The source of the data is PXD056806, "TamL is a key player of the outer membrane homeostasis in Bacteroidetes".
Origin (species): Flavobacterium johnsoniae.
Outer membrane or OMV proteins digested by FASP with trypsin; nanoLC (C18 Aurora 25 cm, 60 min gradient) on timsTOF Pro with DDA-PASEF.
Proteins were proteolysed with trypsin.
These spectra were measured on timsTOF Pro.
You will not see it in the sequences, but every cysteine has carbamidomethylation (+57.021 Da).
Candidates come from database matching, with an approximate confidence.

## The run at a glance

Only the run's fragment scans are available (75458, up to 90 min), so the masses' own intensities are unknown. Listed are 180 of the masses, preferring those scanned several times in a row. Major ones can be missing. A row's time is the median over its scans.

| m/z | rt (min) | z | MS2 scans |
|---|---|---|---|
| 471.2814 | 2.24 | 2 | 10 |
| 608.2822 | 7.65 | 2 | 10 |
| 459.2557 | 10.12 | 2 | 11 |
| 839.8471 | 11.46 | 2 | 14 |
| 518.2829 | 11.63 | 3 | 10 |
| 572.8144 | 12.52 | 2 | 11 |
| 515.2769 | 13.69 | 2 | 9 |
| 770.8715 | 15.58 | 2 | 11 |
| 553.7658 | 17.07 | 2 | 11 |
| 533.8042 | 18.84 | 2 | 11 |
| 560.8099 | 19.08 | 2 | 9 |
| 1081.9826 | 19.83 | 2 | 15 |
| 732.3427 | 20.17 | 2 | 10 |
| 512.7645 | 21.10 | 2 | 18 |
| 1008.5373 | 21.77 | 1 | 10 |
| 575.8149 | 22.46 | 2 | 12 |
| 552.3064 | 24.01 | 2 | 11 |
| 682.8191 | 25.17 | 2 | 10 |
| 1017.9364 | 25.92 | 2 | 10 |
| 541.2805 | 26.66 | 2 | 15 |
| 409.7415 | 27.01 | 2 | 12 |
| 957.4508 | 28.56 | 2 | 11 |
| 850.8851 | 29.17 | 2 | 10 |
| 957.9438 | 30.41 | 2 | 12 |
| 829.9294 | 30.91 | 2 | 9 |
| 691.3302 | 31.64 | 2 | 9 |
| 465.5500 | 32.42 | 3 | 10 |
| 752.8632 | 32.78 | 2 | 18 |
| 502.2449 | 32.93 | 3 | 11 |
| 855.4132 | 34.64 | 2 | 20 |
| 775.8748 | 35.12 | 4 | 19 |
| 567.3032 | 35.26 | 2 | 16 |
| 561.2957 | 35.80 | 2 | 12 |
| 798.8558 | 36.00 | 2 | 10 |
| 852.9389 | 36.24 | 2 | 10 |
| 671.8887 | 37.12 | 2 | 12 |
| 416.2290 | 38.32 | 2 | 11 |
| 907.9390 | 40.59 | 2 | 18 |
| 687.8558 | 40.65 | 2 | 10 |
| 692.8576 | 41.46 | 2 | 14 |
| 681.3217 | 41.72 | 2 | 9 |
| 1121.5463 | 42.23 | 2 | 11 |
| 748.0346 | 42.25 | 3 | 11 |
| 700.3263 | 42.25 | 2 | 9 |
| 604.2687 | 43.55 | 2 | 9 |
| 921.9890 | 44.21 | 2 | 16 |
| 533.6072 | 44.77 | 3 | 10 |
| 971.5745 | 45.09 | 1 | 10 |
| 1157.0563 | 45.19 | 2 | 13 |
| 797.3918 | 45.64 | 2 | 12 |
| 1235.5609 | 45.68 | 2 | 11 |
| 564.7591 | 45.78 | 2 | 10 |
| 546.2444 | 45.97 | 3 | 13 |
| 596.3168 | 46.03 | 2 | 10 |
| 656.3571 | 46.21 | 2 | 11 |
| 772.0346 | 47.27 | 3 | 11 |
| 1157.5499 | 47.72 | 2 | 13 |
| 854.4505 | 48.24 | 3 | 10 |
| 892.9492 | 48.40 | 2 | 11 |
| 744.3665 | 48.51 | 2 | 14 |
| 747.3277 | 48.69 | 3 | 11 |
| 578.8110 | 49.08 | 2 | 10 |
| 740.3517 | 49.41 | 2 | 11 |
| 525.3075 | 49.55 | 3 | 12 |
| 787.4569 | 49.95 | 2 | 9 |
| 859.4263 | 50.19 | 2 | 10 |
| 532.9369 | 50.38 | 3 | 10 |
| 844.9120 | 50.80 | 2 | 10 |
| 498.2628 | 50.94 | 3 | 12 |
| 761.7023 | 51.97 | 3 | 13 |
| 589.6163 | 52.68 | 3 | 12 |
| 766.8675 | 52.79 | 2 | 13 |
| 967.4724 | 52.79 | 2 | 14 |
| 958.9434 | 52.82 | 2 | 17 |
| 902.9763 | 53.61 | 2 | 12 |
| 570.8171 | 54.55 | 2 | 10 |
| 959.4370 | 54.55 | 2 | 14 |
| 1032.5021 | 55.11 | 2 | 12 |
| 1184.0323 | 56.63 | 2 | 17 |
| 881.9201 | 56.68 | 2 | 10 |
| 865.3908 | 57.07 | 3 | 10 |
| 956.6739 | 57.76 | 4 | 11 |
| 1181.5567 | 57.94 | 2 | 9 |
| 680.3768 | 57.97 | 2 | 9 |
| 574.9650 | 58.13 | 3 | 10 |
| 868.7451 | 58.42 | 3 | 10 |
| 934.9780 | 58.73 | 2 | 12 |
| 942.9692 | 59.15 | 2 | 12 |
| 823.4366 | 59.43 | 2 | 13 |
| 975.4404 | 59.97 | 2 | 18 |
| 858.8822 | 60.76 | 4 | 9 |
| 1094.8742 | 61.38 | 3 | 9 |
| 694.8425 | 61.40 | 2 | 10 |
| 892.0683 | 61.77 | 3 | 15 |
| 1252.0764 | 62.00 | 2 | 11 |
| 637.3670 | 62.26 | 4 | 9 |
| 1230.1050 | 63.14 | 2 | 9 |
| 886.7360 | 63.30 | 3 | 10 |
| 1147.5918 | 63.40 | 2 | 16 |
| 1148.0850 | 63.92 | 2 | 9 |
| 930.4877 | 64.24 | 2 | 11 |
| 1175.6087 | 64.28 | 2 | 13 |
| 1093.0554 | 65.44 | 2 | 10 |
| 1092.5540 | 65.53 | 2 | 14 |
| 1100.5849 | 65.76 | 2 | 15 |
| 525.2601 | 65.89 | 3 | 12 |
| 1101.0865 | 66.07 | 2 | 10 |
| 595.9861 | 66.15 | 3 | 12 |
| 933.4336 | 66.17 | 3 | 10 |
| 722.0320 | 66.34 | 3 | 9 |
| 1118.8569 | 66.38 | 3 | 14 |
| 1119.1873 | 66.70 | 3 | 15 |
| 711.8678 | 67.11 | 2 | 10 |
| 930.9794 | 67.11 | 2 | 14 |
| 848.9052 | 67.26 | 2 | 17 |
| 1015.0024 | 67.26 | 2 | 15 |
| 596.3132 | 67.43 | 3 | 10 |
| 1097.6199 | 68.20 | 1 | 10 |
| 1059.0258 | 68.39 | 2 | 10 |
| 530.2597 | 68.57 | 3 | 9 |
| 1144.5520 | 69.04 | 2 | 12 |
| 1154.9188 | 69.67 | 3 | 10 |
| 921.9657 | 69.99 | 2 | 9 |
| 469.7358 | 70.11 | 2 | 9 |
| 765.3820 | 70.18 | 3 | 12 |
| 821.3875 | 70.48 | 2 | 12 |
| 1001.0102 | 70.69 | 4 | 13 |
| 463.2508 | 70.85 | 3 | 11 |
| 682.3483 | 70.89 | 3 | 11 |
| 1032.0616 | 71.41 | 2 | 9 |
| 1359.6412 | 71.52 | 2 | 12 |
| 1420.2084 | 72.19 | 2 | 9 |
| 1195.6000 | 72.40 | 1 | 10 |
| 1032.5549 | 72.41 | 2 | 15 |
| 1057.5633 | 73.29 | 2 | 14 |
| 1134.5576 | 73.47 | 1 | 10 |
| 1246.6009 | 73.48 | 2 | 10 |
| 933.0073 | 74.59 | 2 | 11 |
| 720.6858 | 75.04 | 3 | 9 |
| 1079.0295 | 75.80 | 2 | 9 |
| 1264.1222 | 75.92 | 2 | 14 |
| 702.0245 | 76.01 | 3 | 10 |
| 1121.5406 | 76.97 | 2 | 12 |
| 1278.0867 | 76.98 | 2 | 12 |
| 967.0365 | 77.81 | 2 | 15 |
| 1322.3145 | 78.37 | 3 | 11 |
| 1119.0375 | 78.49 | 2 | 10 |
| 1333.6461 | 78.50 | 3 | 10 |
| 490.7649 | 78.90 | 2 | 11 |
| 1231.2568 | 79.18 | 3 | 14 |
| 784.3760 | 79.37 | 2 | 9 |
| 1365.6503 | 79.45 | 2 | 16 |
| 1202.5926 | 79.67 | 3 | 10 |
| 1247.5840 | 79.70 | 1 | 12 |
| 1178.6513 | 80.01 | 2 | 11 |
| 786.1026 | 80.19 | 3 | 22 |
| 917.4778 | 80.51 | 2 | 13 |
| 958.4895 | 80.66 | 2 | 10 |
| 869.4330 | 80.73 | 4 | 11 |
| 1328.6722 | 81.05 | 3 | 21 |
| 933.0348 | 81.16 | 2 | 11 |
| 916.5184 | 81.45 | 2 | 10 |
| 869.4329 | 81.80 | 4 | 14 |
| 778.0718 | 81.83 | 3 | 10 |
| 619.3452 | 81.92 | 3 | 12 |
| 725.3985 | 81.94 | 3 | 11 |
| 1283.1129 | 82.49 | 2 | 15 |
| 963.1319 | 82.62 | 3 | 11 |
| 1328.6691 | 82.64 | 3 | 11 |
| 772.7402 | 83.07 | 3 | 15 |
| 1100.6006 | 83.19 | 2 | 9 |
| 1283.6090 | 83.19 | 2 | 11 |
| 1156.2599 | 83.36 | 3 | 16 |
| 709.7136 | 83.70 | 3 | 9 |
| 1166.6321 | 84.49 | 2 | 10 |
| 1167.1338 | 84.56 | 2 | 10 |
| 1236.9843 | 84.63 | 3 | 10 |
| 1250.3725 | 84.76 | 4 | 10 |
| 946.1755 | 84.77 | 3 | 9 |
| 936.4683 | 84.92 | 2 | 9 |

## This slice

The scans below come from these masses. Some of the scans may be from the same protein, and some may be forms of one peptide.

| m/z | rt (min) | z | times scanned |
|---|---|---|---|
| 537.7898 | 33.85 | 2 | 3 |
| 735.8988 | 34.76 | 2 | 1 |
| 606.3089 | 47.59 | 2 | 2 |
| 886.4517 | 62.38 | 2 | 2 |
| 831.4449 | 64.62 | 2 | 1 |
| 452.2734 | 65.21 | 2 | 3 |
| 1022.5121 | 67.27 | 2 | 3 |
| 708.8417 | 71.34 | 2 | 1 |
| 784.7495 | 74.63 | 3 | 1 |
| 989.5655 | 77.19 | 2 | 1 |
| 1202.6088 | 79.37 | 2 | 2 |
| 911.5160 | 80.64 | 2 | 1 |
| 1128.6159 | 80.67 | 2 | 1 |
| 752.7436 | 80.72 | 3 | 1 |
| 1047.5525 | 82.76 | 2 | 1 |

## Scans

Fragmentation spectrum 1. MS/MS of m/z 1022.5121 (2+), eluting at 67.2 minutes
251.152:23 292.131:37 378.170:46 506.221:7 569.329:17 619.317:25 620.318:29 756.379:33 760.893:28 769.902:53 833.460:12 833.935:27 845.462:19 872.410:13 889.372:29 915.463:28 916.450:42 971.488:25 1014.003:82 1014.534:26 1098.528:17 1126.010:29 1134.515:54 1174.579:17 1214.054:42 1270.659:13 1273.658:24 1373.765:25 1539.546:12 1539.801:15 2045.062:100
Candidates, best first:
1) DVYQPTASIVVDHLNMNK - good, 90%
Source protein: Translocation and assembly module TamB C-terminal domain-containing protein (Fjoh_4592, A5FB26)
Marked peaks:
251.152 23 unknown
292.131 37 unknown
378.170 46 b3
506.221 7 b4
569.329 17 int(PTASIV)
619.317 25 y5
620.318 29 unknown
756.379 33 y6
760.893 28 b14-18^2
769.902 53 b14^2
833.460 12 unknown
833.935 27 y15^2
845.462 19 unknown
872.410 13 unknown
889.372 29 unknown
915.463 28 y16^2
916.450 42 unknown
971.488 25 unknown
1014.003 82 parent-17^2
1014.534 26 unknown
1098.528 17 unknown
1126.010 29 unknown
1134.515 54 unknown
1174.579 17 unknown
1214.054 42 unknown
1270.659 13 unknown
1273.658 24 unknown
1373.765 25 unknown
1539.546 12 unknown
1539.801 15 unknown
2045.062 100 unknown

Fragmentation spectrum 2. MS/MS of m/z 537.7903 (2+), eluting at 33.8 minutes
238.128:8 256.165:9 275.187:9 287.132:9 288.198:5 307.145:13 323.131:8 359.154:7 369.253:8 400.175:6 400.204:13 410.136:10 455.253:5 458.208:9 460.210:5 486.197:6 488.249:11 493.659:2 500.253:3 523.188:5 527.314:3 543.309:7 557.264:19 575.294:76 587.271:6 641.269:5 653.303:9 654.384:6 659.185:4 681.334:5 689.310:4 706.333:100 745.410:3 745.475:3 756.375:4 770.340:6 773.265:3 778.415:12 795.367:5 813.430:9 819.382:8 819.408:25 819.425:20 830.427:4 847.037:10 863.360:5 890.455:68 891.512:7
Candidates, best first:
1) AIAIMSAQNR - firm, 99%
Source protein: Starch-binding associating with outer membrane (SAMN05444388_102528, A0A1M5JHB5)
Marked peaks:
238.128 8 unknown
256.165 9 b3
275.187 9 unknown
287.132 9 unknown
288.198 5 unknown
307.145 13 unknown
323.131 8 unknown
359.154 7 unknown
369.253 8 b4
400.175 6 unknown
400.204 13 unknown
410.136 10 unknown
455.253 5 unknown
458.208 9 unknown
460.210 5 unknown
486.197 6 unknown
488.249 11 y4
493.659 2 unknown
500.253 3 unknown
523.188 5 unknown
527.314 3 unknown
543.309 7 unknown
557.264 19 unknown
575.294 76 y5
587.271 6 unknown
641.269 5 unknown
653.303 9 unknown
654.384 6 unknown
659.185 4 unknown
681.334 5 unknown
689.310 4 y6-17
706.333 100 y6
745.410 3 unknown
745.475 3 unknown
756.375 4 unknown
770.340 6 unknown
773.265 3 unknown
778.415 12 unknown
795.367 5 unknown
813.430 9 unknown
819.382 8 unknown
819.408 25 y7
819.425 20 unknown
830.427 4 unknown
847.037 10 unknown
863.360 5 unknown
890.455 68 y8
891.512 7 unknown

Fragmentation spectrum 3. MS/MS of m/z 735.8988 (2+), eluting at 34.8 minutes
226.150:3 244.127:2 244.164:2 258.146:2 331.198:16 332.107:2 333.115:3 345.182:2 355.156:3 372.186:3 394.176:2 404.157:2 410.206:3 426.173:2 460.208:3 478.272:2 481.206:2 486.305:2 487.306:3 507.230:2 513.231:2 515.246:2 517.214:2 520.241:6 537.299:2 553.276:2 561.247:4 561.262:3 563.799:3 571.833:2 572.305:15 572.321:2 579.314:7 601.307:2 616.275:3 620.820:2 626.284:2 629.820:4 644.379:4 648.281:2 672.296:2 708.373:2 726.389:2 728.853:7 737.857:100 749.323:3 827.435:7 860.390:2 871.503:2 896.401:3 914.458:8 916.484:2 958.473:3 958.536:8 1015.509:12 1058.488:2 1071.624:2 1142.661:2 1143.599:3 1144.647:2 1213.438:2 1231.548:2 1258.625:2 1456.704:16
Candidates, best first: no confident match

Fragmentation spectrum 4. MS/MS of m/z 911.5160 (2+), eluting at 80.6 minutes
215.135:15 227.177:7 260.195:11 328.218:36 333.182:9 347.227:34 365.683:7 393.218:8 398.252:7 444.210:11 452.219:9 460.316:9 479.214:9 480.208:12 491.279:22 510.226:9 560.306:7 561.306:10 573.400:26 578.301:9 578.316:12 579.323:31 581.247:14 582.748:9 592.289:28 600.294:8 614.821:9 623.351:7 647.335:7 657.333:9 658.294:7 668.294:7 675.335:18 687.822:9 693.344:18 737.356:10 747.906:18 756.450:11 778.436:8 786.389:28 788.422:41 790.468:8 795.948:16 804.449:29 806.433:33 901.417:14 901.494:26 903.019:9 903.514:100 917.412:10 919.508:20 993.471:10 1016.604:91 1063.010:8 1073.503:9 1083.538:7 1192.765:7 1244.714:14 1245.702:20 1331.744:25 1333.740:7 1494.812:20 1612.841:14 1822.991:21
Candidates, best first:
1) TLIYSDLINTDILSIK - firm, 99%
Source protein: Translocation and assembly module TamB C-terminal domain-containing protein (Fjoh_4592, A5FB26)
Marked peaks:
215.135 15 b2
227.177 7 int(LI)
260.195 11 y2
328.218 36 b3
333.182 9 unknown
347.227 34 y3
365.683 7 unknown
393.218 8 unknown
398.252 7 unknown
444.210 11 int(INTD)
452.219 9 unknown
460.316 9 y4
479.214 9 int(IYSD)
480.208 12 unknown
491.279 22 b4
510.226 9 unknown
560.306 7 b5-18
561.306 10 unknown
573.400 26 y5
578.301 9 unknown
578.316 12 b5
579.323 31 unknown
581.247 14 unknown
582.748 9 unknown
592.289 28 unknown
600.294 8 unknown
614.821 9 unknown
623.351 7 unknown
647.335 7 unknown
657.333 9 unknown
658.294 7 unknown
668.294 7 unknown
675.335 18 b6-18
687.822 9 unknown
693.344 18 b6
737.356 10 unknown
747.906 18 y13^2
756.450 11 unknown
778.436 8 a7
786.389 28 unknown
788.422 41 b7-18
790.468 8 unknown
795.948 16 y14-17^2
804.449 29 y14^2
806.433 33 b7
901.417 14 unknown
901.494 26 b8-18
903.019 9 unknown
903.514 100 y8
917.412 10 unknown
919.508 20 b8
993.471 10 unknown
1016.604 91 y9
1063.010 8 unknown
1073.503 9 unknown
1083.538 7 unknown
1192.765 7 unknown
1244.714 14 y11
1245.702 20 unknown
1331.744 25 y12
1333.740 7 unknown
1494.812 20 y13
1612.841 14 unknown
1822.991 21 unknown

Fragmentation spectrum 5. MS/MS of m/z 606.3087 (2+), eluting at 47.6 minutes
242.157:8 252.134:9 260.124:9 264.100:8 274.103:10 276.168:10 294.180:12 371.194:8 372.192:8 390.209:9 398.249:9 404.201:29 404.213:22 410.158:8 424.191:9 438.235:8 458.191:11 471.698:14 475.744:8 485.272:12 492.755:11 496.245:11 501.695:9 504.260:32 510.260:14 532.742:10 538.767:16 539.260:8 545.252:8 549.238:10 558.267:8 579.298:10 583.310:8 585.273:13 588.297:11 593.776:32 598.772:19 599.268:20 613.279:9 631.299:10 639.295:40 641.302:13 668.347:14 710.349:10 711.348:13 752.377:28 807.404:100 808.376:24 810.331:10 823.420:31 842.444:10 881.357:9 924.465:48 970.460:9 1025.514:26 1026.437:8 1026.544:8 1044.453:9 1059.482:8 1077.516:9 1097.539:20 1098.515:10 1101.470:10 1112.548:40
Candidates, best first:
1) VSTTALETDFK - firm, 99%
Source protein: Translocation and assembly module TamB C-terminal domain-containing protein (Fjoh_4592, A5FB26)
Marked peaks:
242.157 8 unknown
252.134 9 unknown
260.124 9 unknown
264.100 8 unknown
274.103 10 unknown
276.168 10 y2-18
294.180 12 y2
371.194 8 b4-18
372.192 8 unknown
390.209 9 unknown
398.249 9 unknown
404.201 29 unknown
404.213 22 unknown
410.158 8 unknown
424.191 9 unknown
438.235 8 unknown
458.191 11 unknown
471.698 14 unknown
475.744 8 unknown
485.272 12 unknown
492.755 11 unknown
496.245 11 unknown
501.695 9 unknown
504.260 32 y9-18^2
510.260 14 y4
532.742 10 unknown
538.767 16 unknown
539.260 8 unknown
545.252 8 unknown
549.238 10 unknown
558.267 8 unknown
579.298 10 unknown
583.310 8 unknown
585.273 13 unknown
588.297 11 unknown
593.776 32 unknown
598.772 19 unknown
599.268 20 unknown
613.279 9 unknown
631.299 10 unknown
639.295 40 y5
641.302 13 unknown
668.347 14 unknown
710.349 10 unknown
711.348 13 unknown
752.377 28 y6
807.404 100 unknown
808.376 24 unknown
810.331 10 unknown
823.420 31 y7
842.444 10 unknown
881.357 9 unknown
924.465 48 y8
970.460 9 unknown
1025.514 26 y9
1026.437 8 unknown
1026.544 8 unknown
1044.453 9 unknown
1059.482 8 unknown
1077.516 9 unknown
1097.539 20 unknown
1098.515 10 unknown
1101.470 10 unknown
1112.548 40 y10

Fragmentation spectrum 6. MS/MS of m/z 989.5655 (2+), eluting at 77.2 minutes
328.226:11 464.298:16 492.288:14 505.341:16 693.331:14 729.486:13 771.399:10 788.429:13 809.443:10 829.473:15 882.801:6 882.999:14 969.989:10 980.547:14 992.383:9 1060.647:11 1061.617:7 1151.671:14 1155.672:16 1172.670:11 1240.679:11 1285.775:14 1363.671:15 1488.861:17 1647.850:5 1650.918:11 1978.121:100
Compared with scan 4, this peptide measures about 156.10 Da heavier. The peaks in common include scan 4's b3. Moved by the same mass: scan 4's y5 to 729.486 (y6 here), y13 to 1650.918 (y14 here).
Candidates, best first:
1) TLIYSDLINTDILSIKR - tentative, 60%
Source protein: Translocation and assembly module TamB C-terminal domain-containing protein (Fjoh_4592, A5FB26), if the peptide is right
Marked peaks:
328.226 11 b3
464.298 16 unknown
492.288 14 unknown
505.341 16 unknown
693.331 14 unknown
729.486 13 y6
771.399 10 unknown
788.429 13 b7-18
809.443 10 unknown
829.473 15 unknown
882.801 6 unknown
882.999 14 unknown
969.989 10 unknown
980.547 14 parent-18^2
992.383 9 unknown
1060.647 11 unknown
1061.617 7 unknown
1151.671 14 unknown
1155.672 16 y10-17
1172.670 11 unknown
1240.679 11 unknown
1285.775 14 y11
1363.671 15 unknown
1488.861 17 unknown
1647.850 5 unknown
1650.918 11 y14
1978.121 100 parent

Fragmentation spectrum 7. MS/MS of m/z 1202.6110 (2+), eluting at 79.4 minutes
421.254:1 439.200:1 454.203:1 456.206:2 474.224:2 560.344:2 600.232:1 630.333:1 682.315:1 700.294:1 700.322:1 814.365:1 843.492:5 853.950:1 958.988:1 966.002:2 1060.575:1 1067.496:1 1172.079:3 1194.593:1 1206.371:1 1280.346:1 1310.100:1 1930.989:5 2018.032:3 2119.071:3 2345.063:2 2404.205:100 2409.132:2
Candidates, best first:
1) GDLTSPEPNFDIQFPSVSNVLK - good, 90%
Source protein: Translocation and assembly module TamB C-terminal domain-containing protein (Fjoh_4592, A5FB26)
Marked peaks:
421.254 1 unknown
439.200 1 unknown
454.203 1 unknown
456.206 2 b5-18
474.224 2 b5
560.344 2 y5
600.232 1 unknown
630.333 1 unknown
682.315 1 b7-18
700.294 1 unknown
700.322 1 b7
814.365 1 unknown
843.492 5 y8
853.950 1 unknown
958.988 1 unknown
966.002 2 y17^2
1060.575 1 unknown
1067.496 1 unknown
1172.079 3 unknown
1194.593 1 unknown
1206.371 1 unknown
1280.346 1 unknown
1310.100 1 unknown
1930.989 5 y17
2018.032 3 y18
2119.071 3 y19
2345.063 2 unknown
2404.205 100 parent
2409.132 2 unknown

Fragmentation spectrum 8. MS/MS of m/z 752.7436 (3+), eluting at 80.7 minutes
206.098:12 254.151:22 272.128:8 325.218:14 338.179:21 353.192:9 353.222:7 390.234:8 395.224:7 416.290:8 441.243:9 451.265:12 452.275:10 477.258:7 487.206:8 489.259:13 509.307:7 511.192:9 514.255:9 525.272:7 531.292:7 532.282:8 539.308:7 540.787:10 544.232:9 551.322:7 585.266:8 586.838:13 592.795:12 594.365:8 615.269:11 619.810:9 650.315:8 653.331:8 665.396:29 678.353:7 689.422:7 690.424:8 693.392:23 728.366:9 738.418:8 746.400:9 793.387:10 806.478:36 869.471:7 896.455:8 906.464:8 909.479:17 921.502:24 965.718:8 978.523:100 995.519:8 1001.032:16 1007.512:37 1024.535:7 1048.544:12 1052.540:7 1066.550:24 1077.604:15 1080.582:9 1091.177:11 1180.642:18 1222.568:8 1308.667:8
Candidates, best first:
1) VGVPVGGVNESAIVGDIEILYR - firm, 99%
Source protein: Translocation and assembly module TamB C-terminal domain-containing protein (Fjoh_4592, A5FB26)
Marked peaks:
206.098 12 unknown
254.151 22 int(GVP)
272.128 8 unknown
325.218 14 unknown
338.179 21 y2
353.192 9 unknown
353.222 7 b4
390.234 8 unknown
395.224 7 y6-17^2
416.290 8 unknown
441.243 9 unknown
451.265 12 y3
452.275 10 unknown
477.258 7 unknown
487.206 8 unknown
489.259 13 unknown
509.307 7 b6
511.192 9 unknown
514.255 9 unknown
525.272 7 unknown
531.292 7 unknown
532.282 8 unknown
539.308 7 unknown
540.787 10 unknown
544.232 9 unknown
551.322 7 unknown
585.266 8 unknown
586.838 13 y10-18^2
592.795 12 unknown
594.365 8 unknown
615.269 11 unknown
619.810 9 unknown
650.315 8 unknown
653.331 8 unknown
665.396 29 b8
678.353 7 unknown
689.422 7 unknown
690.424 8 unknown
693.392 23 y5
728.366 9 unknown
738.418 8 unknown
746.400 9 unknown
793.387 10 unknown
806.478 36 y6
869.471 7 unknown
896.455 8 unknown
906.464 8 unknown
909.479 17 unknown
921.502 24 y7
965.718 8 unknown
978.523 100 y8
995.519 8 b11
1001.032 16 y19^2
1007.512 37 unknown
1024.535 7 unknown
1048.544 12 b12-18
1052.540 7 unknown
1066.550 24 b12
1077.604 15 unknown
1080.582 9 unknown
1091.177 11 unknown
1180.642 18 unknown
1222.568 8 unknown
1308.667 8 unknown

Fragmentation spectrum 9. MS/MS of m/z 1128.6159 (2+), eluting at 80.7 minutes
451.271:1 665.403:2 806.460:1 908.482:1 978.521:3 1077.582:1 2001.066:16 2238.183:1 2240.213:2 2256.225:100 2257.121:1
The same neutral mass as scan 8, in a different charge state and at about the same time. Recurring here: scan 8's b8, y3 and y8.
Candidates, best first:
1) VGVPVGGVNESAIVGDIEILYR - good, 90%
Source protein: Translocation and assembly module TamB C-terminal domain-containing protein (Fjoh_4592, A5FB26)
Marked peaks:
451.271 1 y3
665.403 2 b8
806.460 1 unknown
908.482 1 b10
978.521 3 y8
1077.582 1 y9
2001.066 16 y19
2238.183 1 unknown
2240.213 2 unknown
2256.225 100 parent
2257.121 1 unknown

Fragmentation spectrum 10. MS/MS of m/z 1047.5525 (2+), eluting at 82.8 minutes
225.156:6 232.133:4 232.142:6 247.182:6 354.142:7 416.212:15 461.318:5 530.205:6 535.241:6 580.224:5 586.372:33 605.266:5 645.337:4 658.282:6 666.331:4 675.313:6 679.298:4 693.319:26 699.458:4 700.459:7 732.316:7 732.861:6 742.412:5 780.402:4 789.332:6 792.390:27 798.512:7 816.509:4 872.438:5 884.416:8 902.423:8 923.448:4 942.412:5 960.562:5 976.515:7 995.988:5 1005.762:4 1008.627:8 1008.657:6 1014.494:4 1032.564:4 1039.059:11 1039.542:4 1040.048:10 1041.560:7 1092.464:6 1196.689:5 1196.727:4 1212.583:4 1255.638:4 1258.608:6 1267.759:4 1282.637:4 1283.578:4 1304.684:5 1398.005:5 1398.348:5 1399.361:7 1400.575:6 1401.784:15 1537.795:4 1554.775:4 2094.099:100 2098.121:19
Candidates, best first:
1) ASYSGNIVLDNFNIGALLGR - good, 90%
Source protein: Translocation and assembly module TamB C-terminal domain-containing protein (Fjoh_4592, A5FB26)
Marked peaks:
225.156 6 unknown
232.133 4 unknown
232.142 6 y2
247.182 6 unknown
354.142 7 unknown
416.212 15 unknown
461.318 5 unknown
530.205 6 unknown
535.241 6 unknown
580.224 5 unknown
586.372 33 y6
605.266 5 unknown
645.337 4 unknown
658.282 6 unknown
666.331 4 unknown
675.313 6 b7-18
679.298 4 unknown
693.319 26 b7
699.458 4 y7
700.459 7 unknown
732.316 7 unknown
732.861 6 unknown
742.412 5 unknown
780.402 4 unknown
789.332 6 unknown
792.390 27 b8
798.512 7 unknown
816.509 4 unknown
872.438 5 unknown
884.416 8 unknown
902.423 8 unknown
923.448 4 unknown
942.412 5 unknown
960.562 5 y9
976.515 7 unknown
995.988 5 unknown
1005.762 4 unknown
1008.627 8 unknown
1008.657 6 unknown
1014.494 4 unknown
1032.564 4 unknown
1039.059 11 parent-17^2
1039.542 4 unknown
1040.048 10 unknown
1041.560 7 unknown
1092.464 6 unknown
1196.689 5 unknown
1196.727 4 unknown
1212.583 4 unknown
1255.638 4 unknown
1258.608 6 unknown
1267.759 4 unknown
1282.637 4 unknown
1283.578 4 unknown
1304.684 5 unknown
1398.005 5 unknown
1398.348 5 unknown
1399.361 7 unknown
1400.575 6 unknown
1401.784 15 y13
1537.795 4 unknown
1554.775 4 unknown
2094.099 100 parent
2098.121 19 unknown

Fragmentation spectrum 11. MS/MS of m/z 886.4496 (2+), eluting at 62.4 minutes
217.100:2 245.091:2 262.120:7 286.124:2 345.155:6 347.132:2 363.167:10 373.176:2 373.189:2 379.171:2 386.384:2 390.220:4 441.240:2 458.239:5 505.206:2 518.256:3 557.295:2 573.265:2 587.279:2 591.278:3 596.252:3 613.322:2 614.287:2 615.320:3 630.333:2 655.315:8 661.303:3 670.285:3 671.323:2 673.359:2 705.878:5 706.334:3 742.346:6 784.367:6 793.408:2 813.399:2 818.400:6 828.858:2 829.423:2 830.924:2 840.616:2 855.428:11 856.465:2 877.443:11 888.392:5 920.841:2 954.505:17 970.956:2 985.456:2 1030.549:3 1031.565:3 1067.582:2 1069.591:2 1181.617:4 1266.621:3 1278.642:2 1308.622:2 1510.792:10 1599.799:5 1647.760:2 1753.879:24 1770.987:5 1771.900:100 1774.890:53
Candidates, best first:
1) NFTIDNIVLSHENQK - firm, 99%
Source protein: Translocation and assembly module TamB C-terminal domain-containing protein (Fjoh_4592, A5FB26)
Marked peaks:
217.100 2 unknown
245.091 2 b2-17
262.120 7 b2
286.124 2 unknown
345.155 6 b3-18
347.132 2 unknown
363.167 10 b3
373.176 2 unknown
373.189 2 unknown
379.171 2 unknown
386.384 2 unknown
390.220 4 unknown
441.240 2 unknown
458.239 5 b4-18
505.206 2 unknown
518.256 3 y4
557.295 2 unknown
573.265 2 b5-18
587.279 2 unknown
591.278 3 b5
596.252 3 unknown
613.322 2 unknown
614.287 2 unknown
615.320 3 unknown
630.333 2 unknown
655.315 8 y5
661.303 3 unknown
670.285 3 unknown
671.323 2 unknown
673.359 2 unknown
705.878 5 unknown
706.334 3 unknown
742.346 6 y6
784.367 6 unknown
793.408 2 unknown
813.399 2 b14^2
818.400 6 b7
828.858 2 unknown
829.423 2 y14^2
830.924 2 unknown
840.616 2 unknown
855.428 11 y7
856.465 2 unknown
877.443 11 parent-18^2
888.392 5 unknown
920.841 2 unknown
954.505 17 y8
970.956 2 unknown
985.456 2 unknown
1030.549 3 b9
1031.565 3 unknown
1067.582 2 y9
1069.591 2 unknown
1181.617 4 y10
1266.621 3 unknown
1278.642 2 y11-18
1308.622 2 unknown
1510.792 10 y13
1599.799 5 unknown
1647.760 2 unknown
1753.879 24 unknown
1770.987 5 unknown
1771.900 100 parent
1774.890 53 unknown

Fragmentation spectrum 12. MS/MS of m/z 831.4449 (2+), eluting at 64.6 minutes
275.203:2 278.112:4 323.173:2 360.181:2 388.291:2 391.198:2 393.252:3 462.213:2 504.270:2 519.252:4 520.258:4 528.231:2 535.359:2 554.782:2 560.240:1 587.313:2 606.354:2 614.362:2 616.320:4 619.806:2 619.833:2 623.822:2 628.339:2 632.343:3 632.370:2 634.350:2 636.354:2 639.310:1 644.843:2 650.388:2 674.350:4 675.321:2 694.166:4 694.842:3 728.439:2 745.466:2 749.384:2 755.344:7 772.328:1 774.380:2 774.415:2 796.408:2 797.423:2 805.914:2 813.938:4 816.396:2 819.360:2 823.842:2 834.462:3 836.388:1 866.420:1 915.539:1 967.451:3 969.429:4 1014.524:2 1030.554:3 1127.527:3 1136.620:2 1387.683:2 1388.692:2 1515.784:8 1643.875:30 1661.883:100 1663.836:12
Candidates, best first:
1) FLDGQINELKDNKK - good, 90%
Source protein: Septum formation initiator (SAMN05444388_102650, A0A1M5JS50)
Marked peaks:
275.203 2 y2
278.112 4 unknown
323.173 2 unknown
360.181 2 unknown
388.291 2 unknown
391.198 2 unknown
393.252 3 unknown
462.213 2 unknown
504.270 2 y4
519.252 4 unknown
520.258 4 unknown
528.231 2 unknown
535.359 2 unknown
554.782 2 unknown
560.240 1 unknown
587.313 2 unknown
606.354 2 unknown
614.362 2 y5-18
616.320 4 unknown
619.806 2 unknown
619.833 2 unknown
623.822 2 unknown
628.339 2 unknown
632.343 3 unknown
632.370 2 y5
634.350 2 unknown
636.354 2 unknown
639.310 1 unknown
644.843 2 unknown
650.388 2 unknown
674.350 4 b6
675.321 2 unknown
694.166 4 unknown
694.842 3 unknown
728.439 2 y6-17
745.466 2 y6
749.384 2 b13-18^2
755.344 7 unknown
772.328 1 unknown
774.380 2 unknown
774.415 2 unknown
796.408 2 unknown
797.423 2 unknown
805.914 2 unknown
813.938 4 unknown
816.396 2 unknown
819.360 2 unknown
823.842 2 unknown
834.462 3 unknown
836.388 1 unknown
866.420 1 unknown
915.539 1 unknown
967.451 3 unknown
969.429 4 unknown
1014.524 2 unknown
1030.554 3 unknown
1127.527 3 unknown
1136.620 2 unknown
1387.683 2 b12
1388.692 2 b12 M+1
1515.784 8 b13
1643.875 30 unknown
1661.883 100 parent
1663.836 12 unknown

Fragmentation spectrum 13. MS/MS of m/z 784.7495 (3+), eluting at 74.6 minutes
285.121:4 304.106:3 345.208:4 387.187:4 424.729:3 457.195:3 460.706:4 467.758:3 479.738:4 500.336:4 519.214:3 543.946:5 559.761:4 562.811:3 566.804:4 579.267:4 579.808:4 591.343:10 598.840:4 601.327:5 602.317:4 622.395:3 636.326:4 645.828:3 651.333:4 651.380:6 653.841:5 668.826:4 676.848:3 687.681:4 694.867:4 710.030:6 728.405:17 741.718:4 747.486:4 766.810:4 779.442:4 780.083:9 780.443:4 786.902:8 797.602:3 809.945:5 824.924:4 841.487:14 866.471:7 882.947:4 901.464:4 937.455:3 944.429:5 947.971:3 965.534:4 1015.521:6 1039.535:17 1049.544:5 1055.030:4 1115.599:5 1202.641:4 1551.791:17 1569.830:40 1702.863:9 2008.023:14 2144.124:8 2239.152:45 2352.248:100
Candidates, best first:
1) IPINNVQSVGESSWIHFVTPK - firm, 99%
Source protein: Translocation and assembly module TamB C-terminal domain-containing protein (Fjoh_4592, A5FB26)
Marked peaks:
285.121 4 unknown
304.106 3 unknown
345.208 4 y3
387.187 4 unknown
424.729 3 unknown
457.195 3 unknown
460.706 4 unknown
467.758 3 unknown
479.738 4 unknown
500.336 4 unknown
519.214 3 unknown
543.946 5 unknown
559.761 4 unknown
562.811 3 unknown
566.804 4 unknown
579.267 4 unknown
579.808 4 unknown
591.343 10 y5
598.840 4 unknown
601.327 5 y10^2
602.317 4 unknown
622.395 3 unknown
636.326 4 unknown
645.828 3 unknown
651.333 4 unknown
651.380 6 b6
653.841 5 unknown
668.826 4 unknown
676.848 3 unknown
687.681 4 unknown
694.867 4 unknown
710.030 6 unknown
728.405 17 y6
741.718 4 unknown
747.486 4 unknown
766.810 4 unknown
779.442 4 b7
780.083 9 unknown
780.443 4 unknown
786.902 8 unknown
797.602 3 unknown
809.945 5 unknown
824.924 4 unknown
841.487 14 y7
866.471 7 b8
882.947 4 unknown
901.464 4 unknown
937.455 3 unknown
944.429 5 unknown
947.971 3 unknown
965.534 4 b9
1015.521 6 unknown
1039.535 17 unknown
1049.544 5 unknown
1055.030 4 b19^2
1115.599 5 unknown
1202.641 4 unknown
1551.791 17 unknown
1569.830 40 unknown
1702.863 9 unknown
2008.023 14 b18
2144.124 8 unknown
2239.152 45 y20
2352.248 100 unknown

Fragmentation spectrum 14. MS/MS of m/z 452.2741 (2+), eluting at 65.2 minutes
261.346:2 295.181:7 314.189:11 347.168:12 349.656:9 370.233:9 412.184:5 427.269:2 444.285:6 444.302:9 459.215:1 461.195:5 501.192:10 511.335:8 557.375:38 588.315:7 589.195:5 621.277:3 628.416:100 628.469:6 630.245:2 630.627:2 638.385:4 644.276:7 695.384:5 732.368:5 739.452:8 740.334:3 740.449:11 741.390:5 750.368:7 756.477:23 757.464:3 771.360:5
Candidates, best first: not identified

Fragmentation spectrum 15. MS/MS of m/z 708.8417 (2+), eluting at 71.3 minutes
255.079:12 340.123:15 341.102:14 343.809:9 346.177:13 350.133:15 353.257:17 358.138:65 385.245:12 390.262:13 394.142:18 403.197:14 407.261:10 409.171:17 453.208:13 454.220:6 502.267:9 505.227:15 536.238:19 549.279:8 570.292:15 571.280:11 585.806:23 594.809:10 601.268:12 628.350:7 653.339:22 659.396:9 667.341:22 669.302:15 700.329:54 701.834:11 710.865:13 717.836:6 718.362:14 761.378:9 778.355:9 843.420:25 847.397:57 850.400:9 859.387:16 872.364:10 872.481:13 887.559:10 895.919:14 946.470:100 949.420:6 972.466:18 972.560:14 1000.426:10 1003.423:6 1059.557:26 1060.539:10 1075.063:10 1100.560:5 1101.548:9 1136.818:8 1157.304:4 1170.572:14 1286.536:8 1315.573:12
Candidates, best first:
1) DNQIVFDQYFK - good, 90%
Source protein: Translocation and assembly module TamB C-terminal domain-containing protein (Fjoh_4592, A5FB26)
Marked peaks:
255.079 12 unknown
340.123 15 b3-18
341.102 14 unknown
343.809 9 unknown
346.177 13 unknown
350.133 15 unknown
353.257 17 unknown
358.138 65 b3
385.245 12 unknown
390.262 13 unknown
394.142 18 unknown
403.197 14 unknown
407.261 10 unknown
409.171 17 unknown
453.208 13 b4-18
454.220 6 unknown
502.267 9 unknown
505.227 15 unknown
536.238 19 unknown
549.279 8 unknown
570.292 15 b5
571.280 11 unknown
585.806 23 y9-17^2
594.809 10 unknown
601.268 12 unknown
628.350 7 unknown
653.339 22 unknown
659.396 9 unknown
667.341 22 unknown
669.302 15 unknown
700.329 54 y5
701.834 11 unknown
710.865 13 unknown
717.836 6 unknown
718.362 14 unknown
761.378 9 unknown
778.355 9 unknown
843.420 25 unknown
847.397 57 y6
850.400 9 unknown
859.387 16 unknown
872.364 10 unknown
872.481 13 unknown
887.559 10 unknown
895.919 14 unknown
946.470 100 y7
949.420 6 unknown
972.466 18 unknown
972.560 14 unknown
1000.426 10 unknown
1003.423 6 unknown
1059.557 26 y8
1060.539 10 unknown
1075.063 10 unknown
1100.560 5 unknown
1101.548 9 unknown
1136.818 8 unknown
1157.304 4 unknown
1170.572 14 y9-17
1286.536 8 unknown
1315.573 12 unknown

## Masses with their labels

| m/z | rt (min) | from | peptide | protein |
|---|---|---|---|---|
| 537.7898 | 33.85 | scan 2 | AIAIMSAQNR | Starch-binding associating with outer membrane (A0A1M5JHB5) |
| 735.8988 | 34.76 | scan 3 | unlabelled | - |
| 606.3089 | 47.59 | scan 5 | VSTTALETDFK | Translocation and assembly module TamB C-terminal domain-containing protein (A5FB26) |
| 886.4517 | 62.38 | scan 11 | NFTIDNIVLSHENQK | Translocation and assembly module TamB C-terminal domain-containing protein (A5FB26) |
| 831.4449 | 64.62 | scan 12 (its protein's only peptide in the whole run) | FLDGQINELKDNKK | Septum formation initiator (A0A1M5JS50) (rests on one peptide) |
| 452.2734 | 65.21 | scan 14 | unlabelled | - |
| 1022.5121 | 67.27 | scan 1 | DVYQPTASIVVDHLNMNK | Translocation and assembly module TamB C-terminal domain-containing protein (A5FB26) |
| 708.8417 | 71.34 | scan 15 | DNQIVFDQYFK | Translocation and assembly module TamB C-terminal domain-containing protein (A5FB26) |
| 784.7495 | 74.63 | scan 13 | IPINNVQSVGESSWIHFVTPK | Translocation and assembly module TamB C-terminal domain-containing protein (A5FB26) |
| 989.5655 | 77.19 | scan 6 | TLIYSDLINTDILSIKR (uncertain) | Translocation and assembly module TamB C-terminal domain-containing protein (A5FB26), if the peptide is right |
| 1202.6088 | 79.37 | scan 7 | GDLTSPEPNFDIQFPSVSNVLK | Translocation and assembly module TamB C-terminal domain-containing protein (A5FB26) |
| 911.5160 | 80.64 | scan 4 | TLIYSDLINTDILSIK | Translocation and assembly module TamB C-terminal domain-containing protein (A5FB26) |
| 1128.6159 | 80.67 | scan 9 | VGVPVGGVNESAIVGDIEILYR | Translocation and assembly module TamB C-terminal domain-containing protein (A5FB26) |
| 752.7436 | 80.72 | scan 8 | VGVPVGGVNESAIVGDIEILYR | Translocation and assembly module TamB C-terminal domain-containing protein (A5FB26) |
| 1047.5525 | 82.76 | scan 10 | ASYSGNIVLDNFNIGALLGR | Translocation and assembly module TamB C-terminal domain-containing protein (A5FB26) |

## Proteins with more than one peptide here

- Scans 1, 4, 5, 7, 8, 9, 10, 11, 13 and 15: 9 peptides of Translocation and assembly module TamB C-terminal domain-containing protein (Fjoh_4592, A5FB26). These scans cover residues 60-75, 359-369, 392-411, 769-794, 845-862, 1078-1098, 1240-1261 and 1360-1381 of its 1494 residues. Scan 6 may belong here too.